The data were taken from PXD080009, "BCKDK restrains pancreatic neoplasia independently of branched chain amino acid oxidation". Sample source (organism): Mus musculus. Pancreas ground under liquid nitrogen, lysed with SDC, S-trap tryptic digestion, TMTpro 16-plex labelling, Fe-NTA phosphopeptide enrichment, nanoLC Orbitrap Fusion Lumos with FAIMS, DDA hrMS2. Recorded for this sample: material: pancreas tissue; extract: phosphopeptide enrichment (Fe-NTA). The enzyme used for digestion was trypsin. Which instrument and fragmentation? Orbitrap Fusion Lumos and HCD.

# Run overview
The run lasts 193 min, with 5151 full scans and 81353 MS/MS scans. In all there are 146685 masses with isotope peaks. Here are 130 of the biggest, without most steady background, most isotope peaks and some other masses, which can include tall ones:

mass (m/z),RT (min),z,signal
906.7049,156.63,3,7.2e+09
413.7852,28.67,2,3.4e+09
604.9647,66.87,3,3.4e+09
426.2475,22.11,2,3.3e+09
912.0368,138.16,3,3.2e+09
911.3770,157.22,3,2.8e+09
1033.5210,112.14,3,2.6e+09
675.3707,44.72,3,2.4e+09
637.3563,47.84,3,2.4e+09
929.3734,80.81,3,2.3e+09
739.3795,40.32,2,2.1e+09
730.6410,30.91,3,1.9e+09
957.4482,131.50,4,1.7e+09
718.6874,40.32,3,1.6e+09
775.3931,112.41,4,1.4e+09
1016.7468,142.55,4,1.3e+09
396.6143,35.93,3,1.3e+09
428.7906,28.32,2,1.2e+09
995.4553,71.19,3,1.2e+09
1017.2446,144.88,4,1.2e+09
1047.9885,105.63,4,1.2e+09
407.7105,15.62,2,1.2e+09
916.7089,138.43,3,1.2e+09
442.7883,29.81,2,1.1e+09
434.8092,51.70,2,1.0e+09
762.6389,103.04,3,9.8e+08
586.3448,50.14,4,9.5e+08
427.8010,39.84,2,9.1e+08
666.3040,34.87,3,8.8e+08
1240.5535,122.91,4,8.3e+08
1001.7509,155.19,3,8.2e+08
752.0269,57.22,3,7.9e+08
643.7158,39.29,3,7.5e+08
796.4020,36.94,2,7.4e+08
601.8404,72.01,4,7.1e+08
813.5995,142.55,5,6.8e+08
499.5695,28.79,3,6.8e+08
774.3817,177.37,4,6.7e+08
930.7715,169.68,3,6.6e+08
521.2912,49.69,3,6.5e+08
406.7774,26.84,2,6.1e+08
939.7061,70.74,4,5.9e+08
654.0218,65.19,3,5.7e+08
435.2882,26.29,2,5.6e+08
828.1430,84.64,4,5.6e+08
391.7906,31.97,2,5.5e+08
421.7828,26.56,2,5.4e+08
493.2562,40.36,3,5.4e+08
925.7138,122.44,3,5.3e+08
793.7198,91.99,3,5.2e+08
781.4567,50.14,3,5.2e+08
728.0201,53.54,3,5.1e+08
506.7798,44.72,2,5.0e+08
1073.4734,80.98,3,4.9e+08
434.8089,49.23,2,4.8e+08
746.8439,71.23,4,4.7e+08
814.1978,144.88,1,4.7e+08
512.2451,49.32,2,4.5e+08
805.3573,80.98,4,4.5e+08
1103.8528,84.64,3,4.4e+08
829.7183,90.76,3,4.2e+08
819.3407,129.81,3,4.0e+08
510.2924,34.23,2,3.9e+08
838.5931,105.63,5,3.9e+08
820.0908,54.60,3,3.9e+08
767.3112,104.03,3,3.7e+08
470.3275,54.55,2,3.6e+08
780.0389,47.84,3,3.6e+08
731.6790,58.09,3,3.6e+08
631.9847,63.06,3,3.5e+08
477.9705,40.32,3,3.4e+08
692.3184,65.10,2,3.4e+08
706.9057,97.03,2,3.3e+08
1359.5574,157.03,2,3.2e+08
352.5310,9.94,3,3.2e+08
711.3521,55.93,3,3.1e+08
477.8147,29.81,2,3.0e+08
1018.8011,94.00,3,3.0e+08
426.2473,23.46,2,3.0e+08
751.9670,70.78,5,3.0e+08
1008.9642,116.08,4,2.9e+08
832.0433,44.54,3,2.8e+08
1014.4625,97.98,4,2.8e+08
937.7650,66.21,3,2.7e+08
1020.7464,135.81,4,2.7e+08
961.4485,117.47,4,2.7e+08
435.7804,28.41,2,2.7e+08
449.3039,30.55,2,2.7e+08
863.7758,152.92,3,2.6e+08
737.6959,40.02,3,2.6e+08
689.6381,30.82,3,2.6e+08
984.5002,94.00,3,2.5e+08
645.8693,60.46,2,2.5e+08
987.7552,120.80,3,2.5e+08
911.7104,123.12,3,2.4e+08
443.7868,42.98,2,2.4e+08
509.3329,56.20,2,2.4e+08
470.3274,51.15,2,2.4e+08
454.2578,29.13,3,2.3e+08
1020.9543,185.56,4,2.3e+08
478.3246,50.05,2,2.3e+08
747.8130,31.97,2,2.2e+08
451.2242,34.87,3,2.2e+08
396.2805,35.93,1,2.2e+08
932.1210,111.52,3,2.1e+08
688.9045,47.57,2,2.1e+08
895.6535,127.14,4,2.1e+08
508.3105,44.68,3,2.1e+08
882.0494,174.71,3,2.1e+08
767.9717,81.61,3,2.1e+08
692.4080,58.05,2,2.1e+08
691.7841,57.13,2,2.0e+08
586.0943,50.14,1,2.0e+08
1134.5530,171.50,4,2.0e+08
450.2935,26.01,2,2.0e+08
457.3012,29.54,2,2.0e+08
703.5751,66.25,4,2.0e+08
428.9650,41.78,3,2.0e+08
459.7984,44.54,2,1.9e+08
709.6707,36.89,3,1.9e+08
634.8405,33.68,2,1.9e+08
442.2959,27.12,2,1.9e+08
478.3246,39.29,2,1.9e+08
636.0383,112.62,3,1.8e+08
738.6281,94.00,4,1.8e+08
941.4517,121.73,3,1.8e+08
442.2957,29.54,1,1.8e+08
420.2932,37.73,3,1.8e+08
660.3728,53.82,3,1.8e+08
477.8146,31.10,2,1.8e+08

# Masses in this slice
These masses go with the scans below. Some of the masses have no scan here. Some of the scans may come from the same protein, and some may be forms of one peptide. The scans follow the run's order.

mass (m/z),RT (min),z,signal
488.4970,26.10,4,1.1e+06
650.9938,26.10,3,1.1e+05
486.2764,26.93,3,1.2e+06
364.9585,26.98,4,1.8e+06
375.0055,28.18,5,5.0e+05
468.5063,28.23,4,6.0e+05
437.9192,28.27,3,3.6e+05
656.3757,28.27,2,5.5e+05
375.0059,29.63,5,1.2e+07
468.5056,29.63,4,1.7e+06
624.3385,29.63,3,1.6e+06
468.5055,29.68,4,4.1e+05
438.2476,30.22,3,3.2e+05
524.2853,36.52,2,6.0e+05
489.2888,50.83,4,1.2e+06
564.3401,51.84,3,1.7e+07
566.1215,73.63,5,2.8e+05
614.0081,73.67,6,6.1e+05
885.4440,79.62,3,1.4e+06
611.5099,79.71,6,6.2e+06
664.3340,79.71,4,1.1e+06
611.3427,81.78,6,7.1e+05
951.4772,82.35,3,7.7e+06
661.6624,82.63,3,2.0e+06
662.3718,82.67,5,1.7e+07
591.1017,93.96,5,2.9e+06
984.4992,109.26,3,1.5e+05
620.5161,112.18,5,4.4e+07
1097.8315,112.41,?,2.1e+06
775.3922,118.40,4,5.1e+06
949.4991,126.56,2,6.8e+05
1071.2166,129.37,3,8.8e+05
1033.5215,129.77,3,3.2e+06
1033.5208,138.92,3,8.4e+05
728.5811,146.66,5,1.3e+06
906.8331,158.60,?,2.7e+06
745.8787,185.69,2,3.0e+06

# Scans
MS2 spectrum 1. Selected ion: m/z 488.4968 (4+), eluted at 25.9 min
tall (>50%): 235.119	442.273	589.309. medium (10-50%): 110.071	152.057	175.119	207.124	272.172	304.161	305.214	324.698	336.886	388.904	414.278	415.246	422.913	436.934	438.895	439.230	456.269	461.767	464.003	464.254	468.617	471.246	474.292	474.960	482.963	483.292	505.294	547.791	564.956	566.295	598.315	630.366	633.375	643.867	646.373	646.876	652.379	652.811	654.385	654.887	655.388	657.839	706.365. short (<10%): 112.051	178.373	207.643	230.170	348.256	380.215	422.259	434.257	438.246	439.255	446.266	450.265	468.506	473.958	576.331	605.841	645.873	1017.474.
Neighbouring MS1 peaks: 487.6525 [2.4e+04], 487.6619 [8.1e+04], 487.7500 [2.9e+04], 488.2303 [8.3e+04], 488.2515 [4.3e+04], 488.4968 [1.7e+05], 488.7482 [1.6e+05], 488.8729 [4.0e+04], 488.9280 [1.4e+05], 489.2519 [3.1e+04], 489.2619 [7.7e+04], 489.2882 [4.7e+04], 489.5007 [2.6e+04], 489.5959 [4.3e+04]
Rank 1: (+304.21)-HPHT(+79.97)GDGK(+304.21)EER
ID confidence: 0.99
From: Death-associated protein 1 (Dap, Q91XC8)
Annotated peaks: {"H immonium": 110.071, "y1": 175.119, "y2": 304.161, "cleaved tag": 305.214, "b4-H3PO4^2+": 380.215, "a1": 414.278, "b1": 442.273, "y5^2+": 461.767, "parent-H3PO4^4+": 464.003, "parent-H3PO4^4+ 13C": 464.254, "y7^2+": 547.791, "y8-H3PO4^2+": 589.309, "y9-H3PO4^2+": 657.839, "y10-H3PO4^2+": 706.365}

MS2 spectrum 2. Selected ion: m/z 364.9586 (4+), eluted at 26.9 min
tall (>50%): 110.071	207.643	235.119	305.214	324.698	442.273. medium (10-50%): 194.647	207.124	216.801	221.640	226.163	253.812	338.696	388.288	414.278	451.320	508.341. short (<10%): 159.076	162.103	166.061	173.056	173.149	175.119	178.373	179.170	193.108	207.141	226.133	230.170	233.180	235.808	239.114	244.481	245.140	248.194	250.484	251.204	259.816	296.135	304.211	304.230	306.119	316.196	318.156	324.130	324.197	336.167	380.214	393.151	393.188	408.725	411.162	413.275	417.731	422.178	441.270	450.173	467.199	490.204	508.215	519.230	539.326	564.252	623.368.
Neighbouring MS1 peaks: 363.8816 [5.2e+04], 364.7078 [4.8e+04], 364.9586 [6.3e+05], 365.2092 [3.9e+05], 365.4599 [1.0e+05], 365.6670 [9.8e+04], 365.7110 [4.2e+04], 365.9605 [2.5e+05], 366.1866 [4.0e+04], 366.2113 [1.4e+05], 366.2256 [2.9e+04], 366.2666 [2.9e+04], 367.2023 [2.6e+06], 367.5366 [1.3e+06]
Rank 1: (+304.21)-HPHTGDGK(+304.21)
ID confidence: 0.99
From: Death-associated protein 1 (Dap, Q91XC8)
Annotated peaks: {"H immonium": 110.071, "b1^2+": 221.640, "b3^3+": 226.133, "y1^2+": 226.163, "b4^3+": 259.816, "int. HTG": 296.135, "cleaved tag": 305.214, "int. PHT-H2O": 318.156, "int. PHT": 336.167, "b3^2+": 338.696, "b4-H2O^2+": 380.214, "int. PHTG": 393.188, "b5-H2O^2+": 408.725, "int. HTGD": 411.162, "a1": 414.278, "b5^2+": 417.731, "b1": 442.273, "y1": 451.320, "int. PHTGD": 508.215, "y2": 508.341, "b2": 539.326, "y3": 623.368}

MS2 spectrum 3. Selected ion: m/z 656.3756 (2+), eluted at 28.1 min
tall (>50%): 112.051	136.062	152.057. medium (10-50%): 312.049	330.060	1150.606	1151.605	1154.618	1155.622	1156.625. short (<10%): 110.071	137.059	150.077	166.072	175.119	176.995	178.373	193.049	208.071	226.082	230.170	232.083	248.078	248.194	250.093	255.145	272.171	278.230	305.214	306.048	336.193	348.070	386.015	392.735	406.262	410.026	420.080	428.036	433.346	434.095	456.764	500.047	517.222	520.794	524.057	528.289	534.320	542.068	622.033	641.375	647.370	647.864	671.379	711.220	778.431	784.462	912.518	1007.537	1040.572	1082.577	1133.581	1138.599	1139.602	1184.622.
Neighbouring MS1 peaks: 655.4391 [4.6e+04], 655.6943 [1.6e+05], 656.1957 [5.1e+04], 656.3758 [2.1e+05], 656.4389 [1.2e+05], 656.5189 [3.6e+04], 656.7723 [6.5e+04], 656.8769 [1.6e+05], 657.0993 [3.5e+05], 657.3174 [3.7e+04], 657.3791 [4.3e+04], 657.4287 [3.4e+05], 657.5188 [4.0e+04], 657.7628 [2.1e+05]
Rank 1: (+304.21)-TQHIQQPR
ID confidence: 0.90
From: Death-associated protein 1 (Dap, Q91XC8)
Annotated peaks: {"H immonium": 110.071, "y1": 175.119, "y2-NH3": 255.145, "y2": 272.171, "cleaved tag": 305.214, "b4^2+": 392.735, "b1": 406.262, "b5^2+": 456.764, "b6^2+": 520.794, "y4": 528.289, "b2": 534.320, "y5": 641.375, "parent-H2O^2+": 647.370, "parent-NH3^2+": 647.864, "b3": 671.379, "y6": 778.431, "b4": 784.462, "b5": 912.518, "b6": 1040.572}

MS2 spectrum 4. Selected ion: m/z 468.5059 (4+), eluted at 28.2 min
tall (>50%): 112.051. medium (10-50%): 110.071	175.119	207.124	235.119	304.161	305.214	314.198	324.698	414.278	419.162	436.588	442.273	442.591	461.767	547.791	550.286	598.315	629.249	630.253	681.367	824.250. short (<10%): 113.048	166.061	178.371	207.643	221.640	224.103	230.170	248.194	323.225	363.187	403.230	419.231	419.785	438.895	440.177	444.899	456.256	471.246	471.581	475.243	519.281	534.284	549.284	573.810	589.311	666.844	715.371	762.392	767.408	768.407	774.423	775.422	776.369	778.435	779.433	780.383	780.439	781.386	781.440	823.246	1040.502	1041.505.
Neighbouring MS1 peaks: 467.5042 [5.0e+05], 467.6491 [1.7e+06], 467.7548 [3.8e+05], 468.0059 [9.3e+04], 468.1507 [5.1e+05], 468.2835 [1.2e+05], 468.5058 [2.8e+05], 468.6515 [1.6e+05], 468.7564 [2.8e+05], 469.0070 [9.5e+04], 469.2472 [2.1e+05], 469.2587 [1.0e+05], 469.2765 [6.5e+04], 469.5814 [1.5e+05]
Against scan 1, the neutral mass is about 79.96 Da lighter. The peaks in common include that scan's b1, y1, y2, y5^2+ and y7^2+.
Rank 1: (+304.21)-HPHTGDGK(+304.21)EER
ID confidence: 0.99
From: Death-associated protein 1 (Dap, Q91XC8)
Annotated peaks: {"H immonium": 110.071, "y1": 175.119, "b1^2+": 221.640, "y2": 304.161, "cleaved tag": 305.214, "a1": 414.278, "b1": 442.273, "y9^3+": 444.899, "y5^2+": 461.767, "b6^2+": 475.243, "y6^2+": 519.281, "y7^2+": 547.791, "y8-H2O^2+": 589.311, "y8^2+": 598.315, "y9^2+": 666.844, "y10^2+": 715.371, "b9-H2O^2+": 775.422}

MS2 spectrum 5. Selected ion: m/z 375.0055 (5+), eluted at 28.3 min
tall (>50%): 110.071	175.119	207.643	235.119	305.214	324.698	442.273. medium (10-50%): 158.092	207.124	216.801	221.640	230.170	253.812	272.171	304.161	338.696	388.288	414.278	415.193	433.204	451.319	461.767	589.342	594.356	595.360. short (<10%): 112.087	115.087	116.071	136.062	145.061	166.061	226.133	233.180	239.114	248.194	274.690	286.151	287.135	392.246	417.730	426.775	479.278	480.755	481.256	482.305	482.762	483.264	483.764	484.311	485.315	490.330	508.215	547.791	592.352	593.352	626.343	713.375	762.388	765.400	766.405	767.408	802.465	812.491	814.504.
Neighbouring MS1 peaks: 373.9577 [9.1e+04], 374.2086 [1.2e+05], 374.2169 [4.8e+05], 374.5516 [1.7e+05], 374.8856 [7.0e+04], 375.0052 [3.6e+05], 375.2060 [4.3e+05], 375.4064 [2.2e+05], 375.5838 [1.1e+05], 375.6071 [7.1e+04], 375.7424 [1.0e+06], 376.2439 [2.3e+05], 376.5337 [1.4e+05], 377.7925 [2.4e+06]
Same neutral mass as scan 4, in a different charge state and at about the same time. The peaks in common include that scan's b1, b1^2+, y1, y2, y5^2+ and y7^2+.
Rank 1: (+304.21)-HPHTGDGK(+304.21)EER
ID confidence: 0.99
From: Death-associated protein 1 (Dap, Q91XC8)
Annotated peaks: {"H immonium": 110.071, "R-NH3 immonium": 112.087, "y1-NH3": 158.092, "y1": 175.119, "b1^2+": 221.640, "b3^3+": 226.133, "y2-H2O": 286.151, "y2-NH3": 287.135, "y2": 304.161, "cleaved tag": 305.214, "b3^2+": 338.696, "a1": 414.278, "y3-H2O": 415.193, "b5^2+": 417.730, "y3": 433.204, "b1": 442.273, "y5^2+": 461.767, "int. PHTGD": 508.215, "y7^2+": 547.791}

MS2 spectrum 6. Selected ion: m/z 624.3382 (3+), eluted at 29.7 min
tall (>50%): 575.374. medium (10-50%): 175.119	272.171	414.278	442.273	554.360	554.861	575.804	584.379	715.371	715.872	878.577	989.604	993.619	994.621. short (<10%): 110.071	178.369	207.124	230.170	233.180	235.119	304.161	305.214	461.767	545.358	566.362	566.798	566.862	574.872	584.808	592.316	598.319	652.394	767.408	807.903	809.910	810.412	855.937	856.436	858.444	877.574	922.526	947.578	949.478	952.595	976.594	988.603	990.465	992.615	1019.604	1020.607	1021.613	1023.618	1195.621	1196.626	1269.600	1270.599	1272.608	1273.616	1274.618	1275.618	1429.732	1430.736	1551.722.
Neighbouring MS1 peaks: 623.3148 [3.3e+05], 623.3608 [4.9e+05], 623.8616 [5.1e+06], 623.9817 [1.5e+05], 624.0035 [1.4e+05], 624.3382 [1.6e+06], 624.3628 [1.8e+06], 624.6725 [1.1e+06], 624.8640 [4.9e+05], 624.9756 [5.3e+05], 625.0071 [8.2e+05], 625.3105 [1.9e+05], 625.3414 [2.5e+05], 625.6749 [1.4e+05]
Same neutral mass as scan 5, at another charge. Shared peaks include scan 5's b1, y1, y2 and y5^2+.
Rank 1: (+304.21)-HPHTGDGK(+304.21)EER
ID confidence: 0.99
From: Death-associated protein 1 (Dap, Q91XC8)
Annotated peaks: {"H immonium": 110.071, "y1": 175.119, "y2": 304.161, "cleaved tag": 305.214, "a1": 414.278, "b1": 442.273, "y5^2+": 461.767, "y8^2+": 598.319, "y10^2+": 715.371, "y5": 922.526, "b6": 949.478, "y8": 1195.621, "y8 13C": 1196.626, "y10": 1429.732, "y10 13C": 1430.736}

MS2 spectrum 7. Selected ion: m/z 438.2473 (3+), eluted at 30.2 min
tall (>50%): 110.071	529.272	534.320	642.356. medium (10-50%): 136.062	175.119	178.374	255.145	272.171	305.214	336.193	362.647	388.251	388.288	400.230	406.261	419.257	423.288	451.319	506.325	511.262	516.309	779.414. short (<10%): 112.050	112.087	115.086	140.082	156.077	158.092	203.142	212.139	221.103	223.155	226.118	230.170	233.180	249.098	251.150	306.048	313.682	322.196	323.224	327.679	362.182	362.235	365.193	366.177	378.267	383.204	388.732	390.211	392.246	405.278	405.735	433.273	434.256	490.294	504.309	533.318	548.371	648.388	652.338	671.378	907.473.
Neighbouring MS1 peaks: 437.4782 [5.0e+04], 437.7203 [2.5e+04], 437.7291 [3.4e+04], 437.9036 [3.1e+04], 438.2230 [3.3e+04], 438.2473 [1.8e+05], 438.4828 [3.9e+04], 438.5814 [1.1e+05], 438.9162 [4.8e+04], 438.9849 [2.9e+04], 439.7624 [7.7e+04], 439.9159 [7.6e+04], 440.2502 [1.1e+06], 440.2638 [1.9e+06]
Compared with scan 3, this peptide measures about 0.98 Da heavier. The peaks in common include scan 3's b1, b2, b3, y1 and y2. Moved by the same mass: that scan's y4 to 529.272, y5 to 642.356, y6 to 779.414.
Rank 1: (+304.21)-TQHIQ(+0.98)QPR
ID confidence: 0.98
From: Death-associated protein 1 (Dap, Q91XC8)
Annotated peaks: {"H immonium": 110.071, "R-NH3 immonium": 112.087, "y1-NH3": 158.092, "y1": 175.119, "int. HI-CO": 223.155, "int. QP": 226.118, "int. HI": 251.150, "y2-NH3": 255.145, "y2": 272.171, "cleaved tag": 305.214, "b3-NH3^2+": 327.679, "b3^2+": 336.193, "a1": 378.267, "y3-NH3": 383.204, "y6^2+": 390.211, "y3": 400.230, "b1": 406.261, "a2": 506.325, "y4-H2O": 511.262, "b2-H2O": 516.309, "y4": 529.272, "b2": 534.320, "y5": 642.356, "b3": 671.378, "y6": 779.414, "y7": 907.473}

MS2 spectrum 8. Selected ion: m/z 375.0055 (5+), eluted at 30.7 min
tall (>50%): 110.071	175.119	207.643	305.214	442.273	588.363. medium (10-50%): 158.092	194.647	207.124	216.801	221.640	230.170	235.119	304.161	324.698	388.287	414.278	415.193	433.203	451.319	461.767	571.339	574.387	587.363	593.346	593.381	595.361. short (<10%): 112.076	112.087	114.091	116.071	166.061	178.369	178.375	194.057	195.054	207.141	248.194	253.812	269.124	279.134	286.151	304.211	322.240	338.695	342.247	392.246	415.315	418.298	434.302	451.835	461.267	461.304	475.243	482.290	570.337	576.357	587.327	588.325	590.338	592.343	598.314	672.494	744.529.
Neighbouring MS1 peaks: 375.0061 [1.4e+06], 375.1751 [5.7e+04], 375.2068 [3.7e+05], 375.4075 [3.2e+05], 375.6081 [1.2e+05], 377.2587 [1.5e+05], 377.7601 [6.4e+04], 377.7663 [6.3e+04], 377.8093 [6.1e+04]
The same precursor as scan 5, but 2 min later. Recurring here: scan 5's b1, b1^2+, b3^2+, y1, y2, y3 and y5^2+.
Rank 1: (+304.21)-HPHTGDGK(+304.21)EER
ID confidence: 0.99
From: Death-associated protein 1 (Dap, Q91XC8)
Annotated peaks: {"H immonium": 110.071, "R-NH3 immonium": 112.087, "y1-NH3": 158.092, "y1": 175.119, "b1^2+": 221.640, "y2-H2O": 286.151, "y2": 304.161, "cleaved tag": 305.214, "b3^2+": 338.695, "a1": 414.278, "y3-H2O": 415.193, "y3": 433.203, "b1": 442.273, "y5^2+": 461.767, "b6^2+": 475.243, "y8^2+": 598.314}

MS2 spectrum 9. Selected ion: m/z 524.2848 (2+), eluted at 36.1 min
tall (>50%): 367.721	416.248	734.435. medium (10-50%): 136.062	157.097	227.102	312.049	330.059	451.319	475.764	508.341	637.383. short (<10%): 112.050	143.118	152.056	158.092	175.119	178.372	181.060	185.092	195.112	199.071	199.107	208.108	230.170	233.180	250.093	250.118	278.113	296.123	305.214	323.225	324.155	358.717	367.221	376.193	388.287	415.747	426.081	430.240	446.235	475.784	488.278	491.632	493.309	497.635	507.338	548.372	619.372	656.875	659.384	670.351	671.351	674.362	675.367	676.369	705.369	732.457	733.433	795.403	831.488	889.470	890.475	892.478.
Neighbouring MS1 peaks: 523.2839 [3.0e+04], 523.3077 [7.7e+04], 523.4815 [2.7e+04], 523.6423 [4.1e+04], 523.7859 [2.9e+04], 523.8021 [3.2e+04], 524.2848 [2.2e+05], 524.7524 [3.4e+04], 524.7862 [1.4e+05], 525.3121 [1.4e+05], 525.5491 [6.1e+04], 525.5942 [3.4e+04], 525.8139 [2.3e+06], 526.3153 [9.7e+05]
Rank 1: (+42.01)-SSPPEGK(+304.21)
ID confidence: 0.99
From: Death-associated protein 1 (Dap, Q91XC8)
Annotated peaks: {"int. SP-CO": 157.097, "int. SP": 185.092, "int. PP": 195.112, "b2-H2O": 199.071, "int. PE-CO": 199.107, "int. PE": 227.102, "b3-H2O": 296.123, "cleaved tag": 305.214, "int. PPE": 324.155, "y4-H2O^2+": 358.717, "y4^2+": 367.721, "y5^2+": 416.248, "y1": 451.319, "y2": 508.341, "y3-H2O": 619.372, "y3": 637.383, "y4": 734.435, "y5": 831.488}

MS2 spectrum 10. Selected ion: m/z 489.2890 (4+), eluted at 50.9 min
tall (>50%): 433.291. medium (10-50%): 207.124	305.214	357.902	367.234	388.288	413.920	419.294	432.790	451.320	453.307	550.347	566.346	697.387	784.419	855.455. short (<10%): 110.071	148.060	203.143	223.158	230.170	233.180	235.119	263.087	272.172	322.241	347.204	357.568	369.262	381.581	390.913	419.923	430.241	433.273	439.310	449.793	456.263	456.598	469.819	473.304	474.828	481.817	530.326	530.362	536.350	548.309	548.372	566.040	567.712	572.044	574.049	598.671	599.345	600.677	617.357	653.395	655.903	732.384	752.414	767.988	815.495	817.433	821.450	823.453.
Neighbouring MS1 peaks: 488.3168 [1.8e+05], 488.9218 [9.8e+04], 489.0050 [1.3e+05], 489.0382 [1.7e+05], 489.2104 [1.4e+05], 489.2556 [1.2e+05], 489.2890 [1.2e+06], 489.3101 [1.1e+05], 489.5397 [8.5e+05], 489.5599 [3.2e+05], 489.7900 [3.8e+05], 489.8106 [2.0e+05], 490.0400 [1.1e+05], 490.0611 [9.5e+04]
Rank 1: (+304.21)-QK(+304.21)PHASMDK(+304.21)
ID confidence: 0.99
From: Death-associated protein 1 (Dap, Q91XC8)
Annotated peaks: {"H immonium": 110.071, "int. PH-CO": 207.124, "int. PH": 235.119, "cleaved tag": 305.214, "b4^3+": 367.234, "b5^3+": 390.913, "b6^3+": 419.923, "b1": 433.273, "b2^2+": 433.291, "y1": 451.320, "b3-NH3^2+": 473.304, "b3^2+": 481.817, "int. K(+304.21)P": 530.362, "b4^2+": 550.347, "y2": 566.346, "y3": 697.387, "b8^2+": 752.414, "y4": 784.419, "y5": 855.455}

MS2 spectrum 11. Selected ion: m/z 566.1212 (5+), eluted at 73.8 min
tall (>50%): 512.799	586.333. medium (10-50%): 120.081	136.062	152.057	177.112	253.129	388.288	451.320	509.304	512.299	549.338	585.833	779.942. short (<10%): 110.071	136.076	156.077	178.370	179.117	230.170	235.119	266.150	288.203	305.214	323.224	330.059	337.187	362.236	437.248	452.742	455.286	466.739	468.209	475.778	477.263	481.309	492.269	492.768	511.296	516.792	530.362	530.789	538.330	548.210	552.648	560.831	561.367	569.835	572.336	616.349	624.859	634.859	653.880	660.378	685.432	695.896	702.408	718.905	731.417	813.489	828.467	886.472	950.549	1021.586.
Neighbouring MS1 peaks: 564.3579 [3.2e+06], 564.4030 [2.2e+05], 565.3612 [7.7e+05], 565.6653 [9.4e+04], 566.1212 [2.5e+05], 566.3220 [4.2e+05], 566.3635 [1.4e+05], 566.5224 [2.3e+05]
Rank 1: (+304.21)-GDK(+304.21)DFPPAAAQVAHQK(+304.21)PH
ID confidence: 0.99
From: Death-associated protein 1 (Dap, Q91XC8)
Annotated peaks: {"H immonium": 110.071, "F immonium": 120.081, "y1": 156.077, "y2-H2O": 235.119, "y2": 253.129, "int. PPA": 266.150, "cleaved tag": 305.214, "int. PPAA": 337.187, "b1": 362.236, "b3^2+": 455.286, "y5^2+": 475.778, "b2": 477.263, "y6^2+": 511.296, "b4^2+": 512.799, "int. K(+304.21)P": 530.362, "y13^3+": 552.648, "y7^2+": 560.831, "int. QK(+304.21)": 561.367, "b5^2+": 586.333, "y8-NH3^2+": 616.349, "y8^2+": 624.859, "b6^2+": 634.859, "y9^2+": 660.378, "y3": 685.432, "y10^2+": 695.896, "b8^2+": 718.905, "y11^2+": 731.417, "y12^2+": 779.942, "y4": 813.489, "y13^2+": 828.467, "y5": 950.549, "y6": 1021.586}

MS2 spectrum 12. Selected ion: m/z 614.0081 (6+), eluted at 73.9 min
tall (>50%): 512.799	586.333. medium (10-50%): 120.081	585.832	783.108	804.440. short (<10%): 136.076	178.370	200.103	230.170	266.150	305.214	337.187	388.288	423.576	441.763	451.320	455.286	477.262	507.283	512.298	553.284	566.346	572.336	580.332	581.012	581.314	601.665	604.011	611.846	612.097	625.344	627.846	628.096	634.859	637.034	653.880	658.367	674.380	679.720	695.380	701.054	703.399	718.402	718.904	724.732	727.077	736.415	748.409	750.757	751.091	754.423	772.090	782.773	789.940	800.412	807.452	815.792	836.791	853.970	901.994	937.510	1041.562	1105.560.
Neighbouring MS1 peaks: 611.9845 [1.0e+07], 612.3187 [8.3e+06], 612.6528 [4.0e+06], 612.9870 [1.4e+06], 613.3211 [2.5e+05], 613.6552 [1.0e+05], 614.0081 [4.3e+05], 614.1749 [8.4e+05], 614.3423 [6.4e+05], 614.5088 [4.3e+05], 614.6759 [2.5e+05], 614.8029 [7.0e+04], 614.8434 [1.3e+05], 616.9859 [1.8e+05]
Against scan 11, the neutral mass is about 852.44 Da heavier. Recurring here: that scan's b2, b3^2+, b4^2+, b5^2+, b6^2+ and b8^2+. Shifted by that mass, divided by the ion's charge: scan 11's y2 to 1105.560 (y7 here), y5^2+ to 901.994 (y10^2+ here), y6^2+ to 937.510 (y11^2+ here), y13^3+ to 836.791 (y18^3+ here).
Rank 1: (+304.21)-GDK(+304.21)DFPPAAAQVAHQK(+304.21)PHASM(+15.99)DK(+304.21)
ID confidence: 0.99
From: Death-associated protein 1 (Dap, Q91XC8)
Annotated peaks: {"F immonium": 120.081, "int. AQ": 200.103, "int. PPA": 266.150, "cleaved tag": 305.214, "int. PPAA": 337.187, "y1": 451.320, "b3^2+": 455.286, "b2": 477.262, "b4^2+": 512.799, "y7^2+": 553.284, "y2": 566.346, "b5^2+": 586.333, "y10^3+": 601.665, "y11^3+": 625.344, "b6^2+": 634.859, "y12^3+": 658.367, "b7-H2O^2+": 674.380, "y13^3+": 701.054, "b8^2+": 718.904, "y14^3+": 724.732, "y4-CH4SO": 736.415, "y15^3+": 748.409, "b9^2+": 754.423, "y16^3+": 772.090, "b10^2+": 789.940, "y4": 800.412, "y17^3+": 804.440, "y5-CH4SO": 807.452, "y18^3+": 836.791, "b11^2+": 853.970, "y10^2+": 901.994, "y11^2+": 937.510, "y7-CH4SO": 1041.562, "y7": 1105.560}

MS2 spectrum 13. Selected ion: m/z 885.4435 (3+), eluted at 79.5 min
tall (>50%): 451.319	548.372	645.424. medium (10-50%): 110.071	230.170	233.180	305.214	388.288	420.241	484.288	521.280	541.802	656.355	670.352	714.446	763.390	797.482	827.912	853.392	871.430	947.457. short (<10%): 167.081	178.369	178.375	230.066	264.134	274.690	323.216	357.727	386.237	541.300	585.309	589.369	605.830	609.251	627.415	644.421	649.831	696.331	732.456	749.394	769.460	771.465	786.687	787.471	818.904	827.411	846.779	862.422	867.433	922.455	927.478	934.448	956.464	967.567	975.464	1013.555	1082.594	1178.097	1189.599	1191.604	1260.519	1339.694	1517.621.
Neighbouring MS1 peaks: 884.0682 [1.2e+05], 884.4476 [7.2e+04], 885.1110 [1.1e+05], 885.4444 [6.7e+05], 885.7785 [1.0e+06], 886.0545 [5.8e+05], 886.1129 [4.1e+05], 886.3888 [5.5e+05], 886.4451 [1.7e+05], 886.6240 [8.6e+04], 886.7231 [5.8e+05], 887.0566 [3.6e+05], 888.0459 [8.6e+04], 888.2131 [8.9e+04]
Rank 1: (+304.21)-DK(+304.21)DDQEWESTS(+79.97)PPK(+304.21)
ID confidence: 0.90
Runners-up: (+304.21)-DK(+304.21)DDQEWES(+79.97)TSPPK(+304.21) (0.05)
The site of the modification is ambiguous.
From: Death-associated protein 1 (Dap, Q91XC8)
Annotated peaks under the best match: {"y2^2+": 274.690, "cleaved tag": 305.214, "y3^2+": 323.216, "y4-H3PO4^2+": 357.727, "b1": 420.241, "y1": 451.319, "b3^2+": 484.288, "b4^2+": 541.802, "y2": 548.372, "b5^2+": 605.830, "y3-H2O": 627.415, "y3": 645.424, "b6^2+": 670.352, "y4-H3PO4": 714.446, "b7^2+": 763.390, "b8-H2O^2+": 818.904, "b8^2+": 827.912, "b9-H2O^2+": 862.422, "b9^2+": 871.430, "b11-H3PO4^2+": 956.464, "b3": 967.567, "b4": 1082.594, "b6": 1339.694}

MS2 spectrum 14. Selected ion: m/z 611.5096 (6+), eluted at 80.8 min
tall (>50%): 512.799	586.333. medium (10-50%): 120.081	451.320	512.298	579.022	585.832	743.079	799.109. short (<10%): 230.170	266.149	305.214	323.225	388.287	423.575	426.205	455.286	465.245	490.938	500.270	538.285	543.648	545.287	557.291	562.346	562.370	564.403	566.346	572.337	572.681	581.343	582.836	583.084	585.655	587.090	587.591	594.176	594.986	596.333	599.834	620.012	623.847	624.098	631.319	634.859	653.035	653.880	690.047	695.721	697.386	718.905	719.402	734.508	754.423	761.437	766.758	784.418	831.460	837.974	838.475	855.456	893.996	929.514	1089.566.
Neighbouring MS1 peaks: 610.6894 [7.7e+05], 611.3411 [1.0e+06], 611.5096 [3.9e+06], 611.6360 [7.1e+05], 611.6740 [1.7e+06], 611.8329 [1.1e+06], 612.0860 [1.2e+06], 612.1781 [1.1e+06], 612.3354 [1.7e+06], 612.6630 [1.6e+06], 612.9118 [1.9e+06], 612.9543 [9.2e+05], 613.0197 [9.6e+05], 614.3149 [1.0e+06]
Rank 1: (+304.21)-GDK(+304.21)DFPPAAAQVAHQK(+304.21)PHASMDK(+304.21) picked at isotope +1
ID confidence: 0.99
From: Death-associated protein 1 (Dap, Q91XC8)
Annotated peaks: {"F immonium": 120.081, "int. PPA": 266.149, "cleaved tag": 305.214, "y1": 451.320, "b3^2+": 455.286, "b4^2+": 512.799, "y7^2+": 545.287, "y2": 566.346, "b5^2+": 586.333, "y10^3+": 596.333, "y11^3+": 620.012, "b6^2+": 634.859, "y12^3+": 653.035, "y13^3+": 695.721, "y3": 697.386, "b8^2+": 718.905, "y14^3+": 719.402, "y15^3+": 743.079, "b9^2+": 754.423, "y8^2+": 761.437, "y16^3+": 766.758, "y4": 784.418, "y17^3+": 799.109, "y18^3+": 831.460, "y5": 855.456, "y10^2+": 893.996, "y11^2+": 929.514, "y7": 1089.566}

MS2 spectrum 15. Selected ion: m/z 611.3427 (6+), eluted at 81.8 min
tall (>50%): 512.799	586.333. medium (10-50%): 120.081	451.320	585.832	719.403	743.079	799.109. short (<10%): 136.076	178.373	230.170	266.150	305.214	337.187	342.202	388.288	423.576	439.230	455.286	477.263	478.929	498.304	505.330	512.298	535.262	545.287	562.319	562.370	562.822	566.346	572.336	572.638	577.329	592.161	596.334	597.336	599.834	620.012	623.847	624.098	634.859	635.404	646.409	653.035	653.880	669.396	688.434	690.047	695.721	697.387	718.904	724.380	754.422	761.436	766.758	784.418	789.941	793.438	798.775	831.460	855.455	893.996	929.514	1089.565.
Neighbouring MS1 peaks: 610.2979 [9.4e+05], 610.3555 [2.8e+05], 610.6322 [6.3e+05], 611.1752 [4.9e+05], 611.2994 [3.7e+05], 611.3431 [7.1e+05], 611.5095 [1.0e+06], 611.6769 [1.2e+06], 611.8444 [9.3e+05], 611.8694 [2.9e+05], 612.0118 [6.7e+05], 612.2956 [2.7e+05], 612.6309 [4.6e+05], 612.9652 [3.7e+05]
Against scan 12, the neutral mass is about 15.99 Da lighter. Shared peaks include scan 12's b4^2+, b5^2+, b6^2+, b8^2+, b9^2+, b10^2+, y1 and y2. Shifted by that mass, divided by the ion's charge: that scan's y4 to 784.418, y7 to 1089.565, y7^2+ to 545.287, y10^2+ to 893.996, y10^3+ to 596.334.
Rank 1: (+304.21)-GDK(+304.21)DFPPAAAQVAHQK(+304.21)PHASMDK(+304.21)
ID confidence: 0.99
From: Death-associated protein 1 (Dap, Q91XC8)
Annotated peaks: {"F immonium": 120.081, "int. PPA": 266.150, "cleaved tag": 305.214, "int. PPAA": 337.187, "int. PAAAQ": 439.230, "y1": 451.320, "b3^2+": 455.286, "b2": 477.263, "b4^2+": 512.799, "y7^2+": 545.287, "y2": 566.346, "b5-H2O^2+": 577.329, "b5^2+": 586.333, "y10^3+": 596.334, "y11^3+": 620.012, "b6^2+": 634.859, "y12^3+": 653.035, "y13^3+": 695.721, "y3": 697.387, "b8^2+": 718.904, "y14^3+": 719.403, "y15^3+": 743.079, "b9^2+": 754.422, "y8^2+": 761.436, "y16^3+": 766.758, "y4": 784.418, "b10^2+": 789.941, "y17^3+": 799.109, "y18^3+": 831.460, "y5": 855.455, "y10^2+": 893.996, "y11^2+": 929.514, "y7": 1089.565}

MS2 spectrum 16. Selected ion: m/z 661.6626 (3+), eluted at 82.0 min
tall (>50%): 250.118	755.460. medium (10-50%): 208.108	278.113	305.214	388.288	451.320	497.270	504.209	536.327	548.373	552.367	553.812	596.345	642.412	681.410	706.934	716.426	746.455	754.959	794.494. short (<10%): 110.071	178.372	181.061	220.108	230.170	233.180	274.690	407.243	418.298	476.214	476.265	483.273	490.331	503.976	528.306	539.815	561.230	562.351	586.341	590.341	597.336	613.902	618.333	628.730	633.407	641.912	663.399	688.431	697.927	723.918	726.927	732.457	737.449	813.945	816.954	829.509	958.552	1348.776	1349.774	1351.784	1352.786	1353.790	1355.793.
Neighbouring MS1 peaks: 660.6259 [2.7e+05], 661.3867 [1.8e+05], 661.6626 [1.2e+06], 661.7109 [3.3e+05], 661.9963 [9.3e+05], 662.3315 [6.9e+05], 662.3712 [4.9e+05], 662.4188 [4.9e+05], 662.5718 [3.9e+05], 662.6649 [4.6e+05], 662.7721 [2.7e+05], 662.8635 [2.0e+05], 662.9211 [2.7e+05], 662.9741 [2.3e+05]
Rank 1: (+42.01)-S(+79.97)S(+79.97)PPEGK(+304.21)LETK(+304.21)
ID confidence: 0.99
From: Death-associated protein 1 (Dap, Q91XC8)
Annotated peaks: {"cleaved tag": 305.214, "y1": 451.320, "y8^3+": 503.976, "y9^3+": 536.327, "y2": 552.367, "y5^2+": 613.902, "y6-H2O^2+": 633.407, "y6^2+": 642.412, "y3-H2O": 663.399, "y3": 681.410, "y7-H2O^2+": 697.927, "y7^2+": 706.934, "int. PEGK(+304.21)": 716.426, "int. EGK(+304.21)L": 732.457, "y8-H2O^2+": 746.455, "y8^2+": 755.460, "y4": 794.494, "int. PEGK(+304.21)L": 829.509, "int. PEGK(+304.21)LE": 958.552}

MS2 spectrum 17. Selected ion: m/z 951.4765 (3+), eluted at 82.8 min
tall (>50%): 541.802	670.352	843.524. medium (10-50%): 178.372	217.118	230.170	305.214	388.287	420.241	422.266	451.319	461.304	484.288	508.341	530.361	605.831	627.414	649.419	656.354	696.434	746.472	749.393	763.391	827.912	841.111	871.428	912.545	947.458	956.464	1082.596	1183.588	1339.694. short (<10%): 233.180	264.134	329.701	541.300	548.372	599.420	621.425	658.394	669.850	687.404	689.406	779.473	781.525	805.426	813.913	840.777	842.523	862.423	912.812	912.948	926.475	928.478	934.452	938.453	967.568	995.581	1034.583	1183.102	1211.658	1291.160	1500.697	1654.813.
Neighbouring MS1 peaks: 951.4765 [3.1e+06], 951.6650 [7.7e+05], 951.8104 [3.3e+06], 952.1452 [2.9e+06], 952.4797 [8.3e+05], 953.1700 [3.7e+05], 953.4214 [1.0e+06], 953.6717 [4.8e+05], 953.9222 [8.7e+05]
Compared with scan 13, the neutral mass is about 198.10 Da heavier. The peaks in common include scan 13's b4, b4^2+, b5^2+, b6, b6^2+, b7^2+, b8^2+ and b9^2+. Moved by the same mass, divided by the ion's charge: scan 13's y1 to 649.419 (y3 here), y2 to 746.472 (y4 here), y3 to 843.524 (y5 here), y3^2+ to 422.266 (y5^2+ here).
Rank 1: (+304.21)-DK(+304.21)DDQEWESTS(+79.97)PPK(+304.21)PT
ID confidence: 0.65
Runners-up: (+304.21)-DK(+304.21)DDQEWES(+79.97)TSPPK(+304.21)PT (0.20); (+304.21)-DK(+304.21)DDQEWEST(+79.97)SPPK(+304.21)PT (0.10)
The site of the modification is ambiguous.
From: Death-associated protein 1 (Dap, Q91XC8)
Annotated peaks under the best match: {"y2": 217.118, "cleaved tag": 305.214, "b1": 420.241, "y5^2+": 422.266, "b3^2+": 484.288, "int. PK(+304.21)": 530.361, "b4^2+": 541.802, "b5^2+": 605.831, "int. PPK(+304.21)": 627.414, "y3": 649.419, "b6^2+": 670.352, "y4": 746.472, "b7^2+": 763.391, "b8^2+": 827.912, "y5": 843.524, "b9-H2O^2+": 862.423, "b9^2+": 871.428, "y6-H3PO4": 912.545, "b10-H2O^2+": 912.948, "b11-H3PO4^2+": 956.464, "b3": 967.568, "b4": 1082.596, "b6": 1339.694, "b8": 1654.813}

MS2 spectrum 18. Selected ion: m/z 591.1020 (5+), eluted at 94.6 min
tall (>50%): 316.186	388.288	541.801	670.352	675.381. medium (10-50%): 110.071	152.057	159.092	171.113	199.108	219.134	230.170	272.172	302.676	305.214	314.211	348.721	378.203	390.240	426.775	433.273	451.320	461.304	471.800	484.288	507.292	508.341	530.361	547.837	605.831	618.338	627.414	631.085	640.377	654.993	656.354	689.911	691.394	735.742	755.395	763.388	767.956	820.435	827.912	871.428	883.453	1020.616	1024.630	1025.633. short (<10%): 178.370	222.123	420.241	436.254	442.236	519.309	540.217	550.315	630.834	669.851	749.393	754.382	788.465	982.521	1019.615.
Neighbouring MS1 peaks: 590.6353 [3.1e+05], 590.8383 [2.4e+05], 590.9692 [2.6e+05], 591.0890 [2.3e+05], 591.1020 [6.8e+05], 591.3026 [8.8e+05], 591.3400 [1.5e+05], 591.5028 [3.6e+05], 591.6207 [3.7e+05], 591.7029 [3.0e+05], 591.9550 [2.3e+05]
Against scan 13, the neutral mass is about 297.16 Da heavier. The peaks in common include scan 13's b1, b3^2+, b4^2+, b5^2+, b6^2+, b7^2+ and b8^2+. Moved by the same mass, divided by the ion's charge: scan 13's y3^2+ to 471.800 (y6^2+ here).
Rank 1: (+304.21)-DK(+304.21)DDQEWES(+79.97)TSPPK(+304.21)PTV
ID confidence: 0.70
Runners-up: (+304.21)-DK(+304.21)DDQEWESTS(+79.97)PPK(+304.21)PTV (0.25)
The site of the modification is ambiguous.
From: Death-associated protein 1 (Dap, Q91XC8)
Annotated peaks under the best match: {"W immonium": 159.092, "y2": 219.134, "cleaved tag": 305.214, "y3": 316.186, "b1": 420.241, "b2^2+": 426.775, "y6^2+": 471.800, "b3^2+": 484.288, "b4^2+": 541.801, "b5^2+": 605.831, "int. PPK(+304.21)": 627.414, "b6^2+": 670.352, "b7-H2O^2+": 754.382, "b7^2+": 763.388, "b8^2+": 827.912, "y12^2+": 871.428}

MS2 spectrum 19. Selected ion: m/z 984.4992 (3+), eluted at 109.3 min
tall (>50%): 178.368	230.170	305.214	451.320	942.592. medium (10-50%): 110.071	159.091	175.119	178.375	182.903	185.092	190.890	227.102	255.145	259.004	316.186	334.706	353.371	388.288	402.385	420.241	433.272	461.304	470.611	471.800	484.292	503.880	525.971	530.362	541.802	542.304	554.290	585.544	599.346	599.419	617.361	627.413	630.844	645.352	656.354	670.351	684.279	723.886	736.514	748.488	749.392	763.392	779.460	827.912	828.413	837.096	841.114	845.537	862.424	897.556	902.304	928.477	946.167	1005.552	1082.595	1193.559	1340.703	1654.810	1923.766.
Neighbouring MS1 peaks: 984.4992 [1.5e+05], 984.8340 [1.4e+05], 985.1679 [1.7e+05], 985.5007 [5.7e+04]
Rank 1: (+304.21)-DK(+304.21)DDQEWESTS(+79.97)PPK(+304.21)PTV
ID confidence: 0.50
Runners-up: (+304.21)-DK(+304.21)DDQEWES(+79.97)TSPPK(+304.21)PTV (0.45)
The site of the modification is ambiguous.
From: Death-associated protein 1 (Dap, Q91XC8)
Annotated peaks under the best match: {"W immonium": 159.091, "cleaved tag": 305.214, "y3": 316.186, "b1": 420.241, "y6^2+": 471.800, "b3^2+": 484.292, "b4^2+": 541.802, "b4^2+ 13C": 542.304, "int. PPK(+304.21)": 627.413, "b6^2+": 670.351, "y4": 748.488, "b7^2+": 763.392, "b8^2+": 827.912, "b8^2+ 13C": 828.413, "y5": 845.537, "b9-H2O^2+": 862.424, "y6": 942.592, "b4": 1082.595, "b8": 1654.810}

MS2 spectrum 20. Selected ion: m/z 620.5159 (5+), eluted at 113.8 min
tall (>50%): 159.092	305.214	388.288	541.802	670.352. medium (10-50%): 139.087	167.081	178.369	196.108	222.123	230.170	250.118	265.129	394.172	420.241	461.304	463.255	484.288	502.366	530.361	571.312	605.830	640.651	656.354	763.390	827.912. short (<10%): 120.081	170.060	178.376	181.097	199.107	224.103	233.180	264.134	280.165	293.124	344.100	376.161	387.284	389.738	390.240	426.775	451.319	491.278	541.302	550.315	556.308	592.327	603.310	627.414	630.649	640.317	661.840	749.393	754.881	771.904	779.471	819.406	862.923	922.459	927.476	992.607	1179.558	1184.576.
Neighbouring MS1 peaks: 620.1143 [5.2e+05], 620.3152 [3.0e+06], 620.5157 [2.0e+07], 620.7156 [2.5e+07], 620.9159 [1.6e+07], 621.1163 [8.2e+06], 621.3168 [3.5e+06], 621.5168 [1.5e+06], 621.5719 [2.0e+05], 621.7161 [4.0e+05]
Relative to scan 13, this peptide measures about 444.23 Da heavier. The peaks in common include scan 13's b1, b3^2+, b4^2+, b5^2+, b6^2+, b7^2+ and b8^2+. Moved by the same mass: scan 13's y2 to 992.607 (y6 here).
Rank 1: (+304.21)-DK(+304.21)DDQEWESTS(+79.97)PPK(+304.21)PTVF
ID confidence: 0.80
Runners-up: (+304.21)-DK(+304.21)DDQEWES(+79.97)TSPPK(+304.21)PTVF (0.10); (+304.21)-DK(+304.21)DDQEWEST(+79.97)SPPK(+304.21)PTVF (0.05)
The site of the modification is ambiguous.
From: Death-associated protein 1 (Dap, Q91XC8)
Annotated peaks under the best match: {"F immonium": 120.081, "W immonium": 159.092, "cleaved tag": 305.214, "b1": 420.241, "b2^2+": 426.775, "y4": 463.255, "b3^2+": 484.288, "b4^2+": 541.802, "b5^2+": 605.830, "int. PPK(+304.21)": 627.414, "b6-NH3^2+": 661.840, "b6^2+": 670.352, "b7-NH3^2+": 754.881, "b7^2+": 763.390, "b8-NH3^2+": 819.406, "b8^2+": 827.912, "b9-NH3^2+": 862.923, "y6": 992.607}

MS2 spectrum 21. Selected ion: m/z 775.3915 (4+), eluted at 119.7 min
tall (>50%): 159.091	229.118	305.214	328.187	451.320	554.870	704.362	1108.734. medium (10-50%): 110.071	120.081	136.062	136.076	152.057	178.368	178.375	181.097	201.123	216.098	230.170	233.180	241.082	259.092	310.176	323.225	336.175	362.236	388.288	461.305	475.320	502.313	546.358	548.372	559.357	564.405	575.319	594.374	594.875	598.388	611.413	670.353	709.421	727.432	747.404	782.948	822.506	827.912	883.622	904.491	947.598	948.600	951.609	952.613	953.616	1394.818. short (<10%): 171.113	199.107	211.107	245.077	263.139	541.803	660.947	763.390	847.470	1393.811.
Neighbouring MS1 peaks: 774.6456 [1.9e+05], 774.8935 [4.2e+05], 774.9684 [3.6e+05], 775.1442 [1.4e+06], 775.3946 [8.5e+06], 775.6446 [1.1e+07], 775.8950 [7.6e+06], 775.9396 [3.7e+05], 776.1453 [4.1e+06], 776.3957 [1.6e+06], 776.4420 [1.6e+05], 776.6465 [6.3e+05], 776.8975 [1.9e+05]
Rank 1: unknown

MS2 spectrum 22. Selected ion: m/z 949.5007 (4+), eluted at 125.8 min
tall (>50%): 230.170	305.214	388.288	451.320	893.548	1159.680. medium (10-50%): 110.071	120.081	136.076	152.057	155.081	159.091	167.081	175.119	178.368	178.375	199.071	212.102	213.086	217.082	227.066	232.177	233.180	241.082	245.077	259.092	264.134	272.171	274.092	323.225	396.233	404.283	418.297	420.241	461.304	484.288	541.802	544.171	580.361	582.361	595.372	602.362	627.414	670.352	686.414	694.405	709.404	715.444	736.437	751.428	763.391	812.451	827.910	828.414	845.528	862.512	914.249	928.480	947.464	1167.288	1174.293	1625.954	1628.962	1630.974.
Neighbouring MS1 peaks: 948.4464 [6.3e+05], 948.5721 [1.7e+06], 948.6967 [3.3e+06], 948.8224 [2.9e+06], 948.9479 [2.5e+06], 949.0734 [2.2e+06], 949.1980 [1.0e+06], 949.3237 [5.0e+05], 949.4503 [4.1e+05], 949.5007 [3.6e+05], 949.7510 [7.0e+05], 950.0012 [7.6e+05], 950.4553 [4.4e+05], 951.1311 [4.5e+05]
Against scan 13, this peptide measures about 1140.67 Da heavier. The peaks in common include scan 13's b1, b3^2+, b4^2+, b6^2+, b7^2+ and b8^2+. Shifted by that mass, divided by the ion's charge: that scan's y3^2+ to 893.548 (y14^2+ here).
Rank 1: (+304.21)-DK(+304.21)DDQEWESTS(+79.97)PPK(+304.21)PTVFISGVIAR
ID confidence: 0.80
Runners-up: (+304.21)-DK(+304.21)DDQEWES(+79.97)TSPPK(+304.21)PTVFISGVIAR (0.15); (+304.21)-DK(+304.21)DDQEWEST(+79.97)SPPK(+304.21)PTVFISGVIAR (0.05)
The site of the modification is ambiguous.
From: Death-associated protein 1 (Dap, Q91XC8)
Annotated peaks under the best match: {"F immonium": 120.081, "W immonium": 159.091, "y1": 175.119, "cleaved tag": 305.214, "b1": 420.241, "b3^2+": 484.288, "b4^2+": 541.802, "y6": 602.362, "int. PPK(+304.21)": 627.414, "b6^2+": 670.352, "y7": 715.444, "b7^2+": 763.391, "b8^2+": 827.910, "b8^2+ 13C": 828.414, "y8": 862.512, "y14^2+": 893.548, "y11": 1159.680}

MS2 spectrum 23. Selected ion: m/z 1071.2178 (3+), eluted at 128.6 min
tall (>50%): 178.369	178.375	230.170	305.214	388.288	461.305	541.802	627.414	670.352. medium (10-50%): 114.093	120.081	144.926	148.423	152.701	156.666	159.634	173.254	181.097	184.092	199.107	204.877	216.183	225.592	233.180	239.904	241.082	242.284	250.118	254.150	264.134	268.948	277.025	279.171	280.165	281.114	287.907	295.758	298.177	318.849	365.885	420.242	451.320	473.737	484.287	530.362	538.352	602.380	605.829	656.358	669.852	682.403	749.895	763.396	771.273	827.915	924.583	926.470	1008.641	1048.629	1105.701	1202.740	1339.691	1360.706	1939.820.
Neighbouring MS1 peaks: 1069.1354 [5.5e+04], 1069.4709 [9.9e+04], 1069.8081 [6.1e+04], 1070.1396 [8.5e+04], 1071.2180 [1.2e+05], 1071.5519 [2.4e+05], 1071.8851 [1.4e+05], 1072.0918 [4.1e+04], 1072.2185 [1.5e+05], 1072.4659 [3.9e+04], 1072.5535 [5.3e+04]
Against scan 13, this peptide measures about 557.32 Da heavier. Shared peaks include that scan's b1, b3^2+, b4^2+, b5^2+, b6, b6^2+, b7^2+ and b8^2+. Moved by the same mass: that scan's y1 to 1008.641 (y6 here), y2 to 1105.701 (y7 here), y3 to 1202.740 (y8 here).
Rank 1: (+304.21)-DK(+304.21)DDQEWESTS(+79.97)PPK(+304.21)PTVFI
ID confidence: 0.70
Runners-up: (+304.21)-DK(+304.21)DDQEWES(+79.97)TSPPK(+304.21)PTVFI (0.20); (+304.21)-DK(+304.21)DDQEWEST(+79.97)SPPK(+304.21)PTVFI (0.05)
The site of the modification is ambiguous.
From: Death-associated protein 1 (Dap, Q91XC8)
Annotated peaks under the best match: {"F immonium": 120.081, "y2": 279.171, "int. PTV-H2O": 280.165, "int. PTV": 298.177, "cleaved tag": 305.214, "b1": 420.242, "b3^2+": 484.287, "b4^2+": 541.802, "b5^2+": 605.829, "int. PPK(+304.21)": 627.414, "b6^2+": 670.352, "b7^2+": 763.396, "b8^2+": 827.915, "int. PPK(+304.21)PTV": 924.583, "y6": 1008.641, "y7": 1105.701, "y8": 1202.740, "b6": 1339.691}

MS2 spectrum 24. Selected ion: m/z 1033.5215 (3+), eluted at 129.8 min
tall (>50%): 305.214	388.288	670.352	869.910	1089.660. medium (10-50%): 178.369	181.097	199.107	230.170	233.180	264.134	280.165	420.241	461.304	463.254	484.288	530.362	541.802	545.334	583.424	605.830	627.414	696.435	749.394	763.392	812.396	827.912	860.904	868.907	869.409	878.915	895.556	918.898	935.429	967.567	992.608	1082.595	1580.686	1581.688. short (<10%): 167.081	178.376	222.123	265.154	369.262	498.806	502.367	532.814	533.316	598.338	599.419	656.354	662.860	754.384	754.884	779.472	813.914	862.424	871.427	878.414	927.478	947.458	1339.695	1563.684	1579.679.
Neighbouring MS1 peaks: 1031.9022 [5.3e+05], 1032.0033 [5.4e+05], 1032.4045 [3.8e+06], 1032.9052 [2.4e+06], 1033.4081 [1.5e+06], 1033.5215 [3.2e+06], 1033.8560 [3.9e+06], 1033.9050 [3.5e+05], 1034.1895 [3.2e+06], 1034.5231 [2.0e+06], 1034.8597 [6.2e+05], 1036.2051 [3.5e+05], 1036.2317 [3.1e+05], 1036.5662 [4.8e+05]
Compared with scan 13, this peptide measures about 444.23 Da heavier. Recurring here: that scan's b4, b4^2+, b5^2+, b6, b6^2+, b7^2+, b8^2+ and b9^2+. Moved by the same mass, divided by the ion's charge: scan 13's y1 to 895.556 (y5 here), y2 to 992.608 (y6 here), y3 to 1089.660 (y7 here), y3^2+ to 545.334 (y7^2+ here).
Rank 1: (+304.21)-DK(+304.21)DDQEWESTS(+79.97)PPK(+304.21)PTVF
ID confidence: 0.65
Runners-up: (+304.21)-DK(+304.21)DDQEWES(+79.97)TSPPK(+304.21)PTVF (0.25); (+304.21)-DK(+304.21)DDQEWEST(+79.97)SPPK(+304.21)PTVF (0.10)
The site of the modification is ambiguous.
From: Death-associated protein 1 (Dap, Q91XC8)
Annotated peaks under the best match: {"y2": 265.154, "cleaved tag": 305.214, "b1": 420.241, "y4": 463.254, "b3^2+": 484.288, "b4^2+": 541.802, "y7^2+": 545.334, "b5^2+": 605.830, "int. PPK(+304.21)": 627.414, "b6^2+": 670.352, "b7-H2O^2+": 754.384, "b7-NH3^2+": 754.884, "b7^2+": 763.392, "b8^2+": 827.912, "b9-H2O^2+": 862.424, "b9^2+": 871.427, "y5": 895.556, "b3": 967.567, "y6": 992.608, "b4": 1082.595, "y7": 1089.660, "b6": 1339.695}

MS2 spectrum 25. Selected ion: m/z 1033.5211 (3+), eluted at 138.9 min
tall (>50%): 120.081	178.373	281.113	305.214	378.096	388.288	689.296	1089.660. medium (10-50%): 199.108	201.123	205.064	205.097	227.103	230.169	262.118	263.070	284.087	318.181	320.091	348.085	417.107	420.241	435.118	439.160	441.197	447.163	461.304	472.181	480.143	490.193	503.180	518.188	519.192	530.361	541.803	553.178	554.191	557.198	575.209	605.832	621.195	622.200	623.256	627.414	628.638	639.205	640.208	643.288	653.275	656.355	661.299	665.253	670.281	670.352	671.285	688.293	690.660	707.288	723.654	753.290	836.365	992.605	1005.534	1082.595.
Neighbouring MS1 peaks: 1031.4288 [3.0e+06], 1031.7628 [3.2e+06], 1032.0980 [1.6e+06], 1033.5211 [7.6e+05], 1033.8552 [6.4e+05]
Rank 1: (+304.21)-DK(+304.21)DDQEWESTS(+79.97)PPK(+304.21)PTVF
ID confidence: 0.45
Runners-up: (+304.21)-DK(+304.21)DDQEWES(+79.97)TSPPK(+304.21)PTVF (0.20); (+304.21)-DK(+304.21)DDQEWEST(+79.97)SPPK(+304.21)PTVF (0.05)
The site of the modification is ambiguous.
From: Death-associated protein 1 (Dap, Q91XC8), if the peptide is right
Annotated peaks under the best match: {"F immonium": 120.081, "cleaved tag": 305.214, "b1": 420.241, "b4^2+": 541.803, "b5^2+": 605.832, "b6^2+": 670.352, "y6": 992.605, "b4": 1082.595, "y7": 1089.660}

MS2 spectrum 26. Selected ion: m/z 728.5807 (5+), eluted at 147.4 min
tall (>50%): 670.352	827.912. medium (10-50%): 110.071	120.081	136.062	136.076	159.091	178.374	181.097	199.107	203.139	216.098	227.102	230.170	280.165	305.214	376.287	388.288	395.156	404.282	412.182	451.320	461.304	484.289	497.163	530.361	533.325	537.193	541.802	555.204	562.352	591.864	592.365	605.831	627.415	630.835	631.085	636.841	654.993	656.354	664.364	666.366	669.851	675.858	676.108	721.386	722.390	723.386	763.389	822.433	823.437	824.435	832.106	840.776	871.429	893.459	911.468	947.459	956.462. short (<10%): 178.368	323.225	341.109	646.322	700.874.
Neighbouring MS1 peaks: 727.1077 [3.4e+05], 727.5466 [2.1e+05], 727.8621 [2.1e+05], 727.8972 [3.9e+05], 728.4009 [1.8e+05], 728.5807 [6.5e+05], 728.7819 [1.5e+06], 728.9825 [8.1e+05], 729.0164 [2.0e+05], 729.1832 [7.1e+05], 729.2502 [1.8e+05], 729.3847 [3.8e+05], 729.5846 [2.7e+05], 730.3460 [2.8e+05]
Compared with scan 13, the neutral mass is about 984.56 Da heavier. Shared peaks include scan 13's b3^2+, b4^2+, b5^2+, b6^2+, b7^2+, b8^2+ and b9^2+.
Rank 1: (+304.21)-DK(+304.21)DDQEWESTS(+79.97)PPK(+304.21)PTVFISGVIA
ID confidence: 0.65
Runners-up: (+304.21)-DK(+304.21)DDQEWEST(+79.97)SPPK(+304.21)PTVFISGVIA (0.10); (+304.21)-DK(+304.21)DDQEWESTSPPK(+304.21)PTVFIS(+79.97)GVIA (0.05)
The site of the modification is ambiguous.
From: Death-associated protein 1 (Dap, Q91XC8)
Annotated peaks under the best match: {"F immonium": 120.081, "W immonium": 159.091, "y2": 203.139, "cleaved tag": 305.214, "b3^2+": 484.289, "b4^2+": 541.802, "b5^2+": 605.831, "int. PPK(+304.21)": 627.415, "b6^2+": 670.352, "b7^2+": 763.389, "b8^2+": 827.912, "b9^2+": 871.429, "b11-H3PO4^2+": 956.462}

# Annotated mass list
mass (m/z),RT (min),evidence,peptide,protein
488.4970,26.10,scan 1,(+304.21)-HPHT(+79.97)GDGK(+304.21)EER,Dap
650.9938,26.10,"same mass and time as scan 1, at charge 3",(+304.21)-HPHT(+79.97)GDGK(+304.21)EER,Dap
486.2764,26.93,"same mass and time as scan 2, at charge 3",(+304.21)-HPHTGDGK(+304.21),Dap
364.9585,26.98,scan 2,(+304.21)-HPHTGDGK(+304.21),Dap
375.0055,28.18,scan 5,(+304.21)-HPHTGDGK(+304.21)EER,Dap
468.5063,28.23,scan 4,(+304.21)-HPHTGDGK(+304.21)EER,Dap
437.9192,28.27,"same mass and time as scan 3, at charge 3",(+304.21)-TQHIQQPR,Dap
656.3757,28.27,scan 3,(+304.21)-TQHIQQPR,Dap
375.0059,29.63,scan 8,(+304.21)-HPHTGDGK(+304.21)EER,Dap
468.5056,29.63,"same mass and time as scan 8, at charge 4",(+304.21)-HPHTGDGK(+304.21)EER,Dap
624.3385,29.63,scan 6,(+304.21)-HPHTGDGK(+304.21)EER,Dap
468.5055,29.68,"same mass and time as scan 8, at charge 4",(+304.21)-HPHTGDGK(+304.21)EER,Dap
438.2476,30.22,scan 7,(+304.21)-TQHIQ(+0.98)QPR,Dap
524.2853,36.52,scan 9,(+42.01)-SSPPEGK(+304.21),Dap
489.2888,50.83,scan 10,(+304.21)-QK(+304.21)PHASMDK(+304.21),Dap
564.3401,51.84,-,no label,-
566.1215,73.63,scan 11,(+304.21)-GDK(+304.21)DFPPAAAQVAHQK(+304.21)PH,Dap
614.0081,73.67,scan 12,(+304.21)-GDK(+304.21)DFPPAAAQVAHQK(+304.21)PHASM(+15.99)DK(+304.21),Dap
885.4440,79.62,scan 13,(+304.21)-DK(+304.21)DDQEWESTS(+79.97)PPK(+304.21) (site uncertain),Dap
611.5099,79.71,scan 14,(+304.21)-GDK(+304.21)DFPPAAAQVAHQK(+304.21)PHASMDK(+304.21) picked at isotope +1,Dap
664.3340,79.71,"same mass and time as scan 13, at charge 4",(+304.21)-DK(+304.21)DDQEWESTS(+79.97)PPK(+304.21) (site uncertain),Dap
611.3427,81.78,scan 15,(+304.21)-GDK(+304.21)DFPPAAAQVAHQK(+304.21)PHASMDK(+304.21),Dap
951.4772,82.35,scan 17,(+304.21)-DK(+304.21)DDQEWESTS(+79.97)PPK(+304.21)PT (site uncertain),Dap
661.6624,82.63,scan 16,(+42.01)-S(+79.97)S(+79.97)PPEGK(+304.21)LETK(+304.21),Dap
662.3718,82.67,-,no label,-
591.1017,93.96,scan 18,(+304.21)-DK(+304.21)DDQEWES(+79.97)TSPPK(+304.21)PTV (site uncertain),Dap
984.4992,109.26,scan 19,(+304.21)-DK(+304.21)DDQEWESTS(+79.97)PPK(+304.21)PTV (site uncertain),Dap
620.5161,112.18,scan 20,(+304.21)-DK(+304.21)DDQEWESTS(+79.97)PPK(+304.21)PTVF (site uncertain),Dap
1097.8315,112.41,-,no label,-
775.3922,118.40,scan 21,no label,-
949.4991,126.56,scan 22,(+304.21)-DK(+304.21)DDQEWESTS(+79.97)PPK(+304.21)PTVFISGVIAR (site uncertain),Dap
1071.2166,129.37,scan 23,(+304.21)-DK(+304.21)DDQEWESTS(+79.97)PPK(+304.21)PTVFI (site uncertain),Dap
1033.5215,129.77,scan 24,(+304.21)-DK(+304.21)DDQEWESTS(+79.97)PPK(+304.21)PTVF (site uncertain),Dap
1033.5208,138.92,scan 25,(+304.21)-DK(+304.21)DDQEWESTS(+79.97)PPK(+304.21)PTVF (only a guess),"Dap, if the peptide is right"
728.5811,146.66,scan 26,(+304.21)-DK(+304.21)DDQEWESTS(+79.97)PPK(+304.21)PTVFISGVIA (site uncertain),Dap
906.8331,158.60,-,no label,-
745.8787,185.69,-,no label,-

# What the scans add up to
- Scans 1, 2, 3, 4, 5, 6, 7, 8, 9, 10, 11, 12, 13, 14, 15, 16, 17, 18, 19, 20, 22, 23, 24 and 26: 15 peptides of Death-associated protein 1 (Dap, Q91XC8). These scans cover residues 2-12, 30-88 and 94-101 of its 102 residues. Scan 25 may belong here too.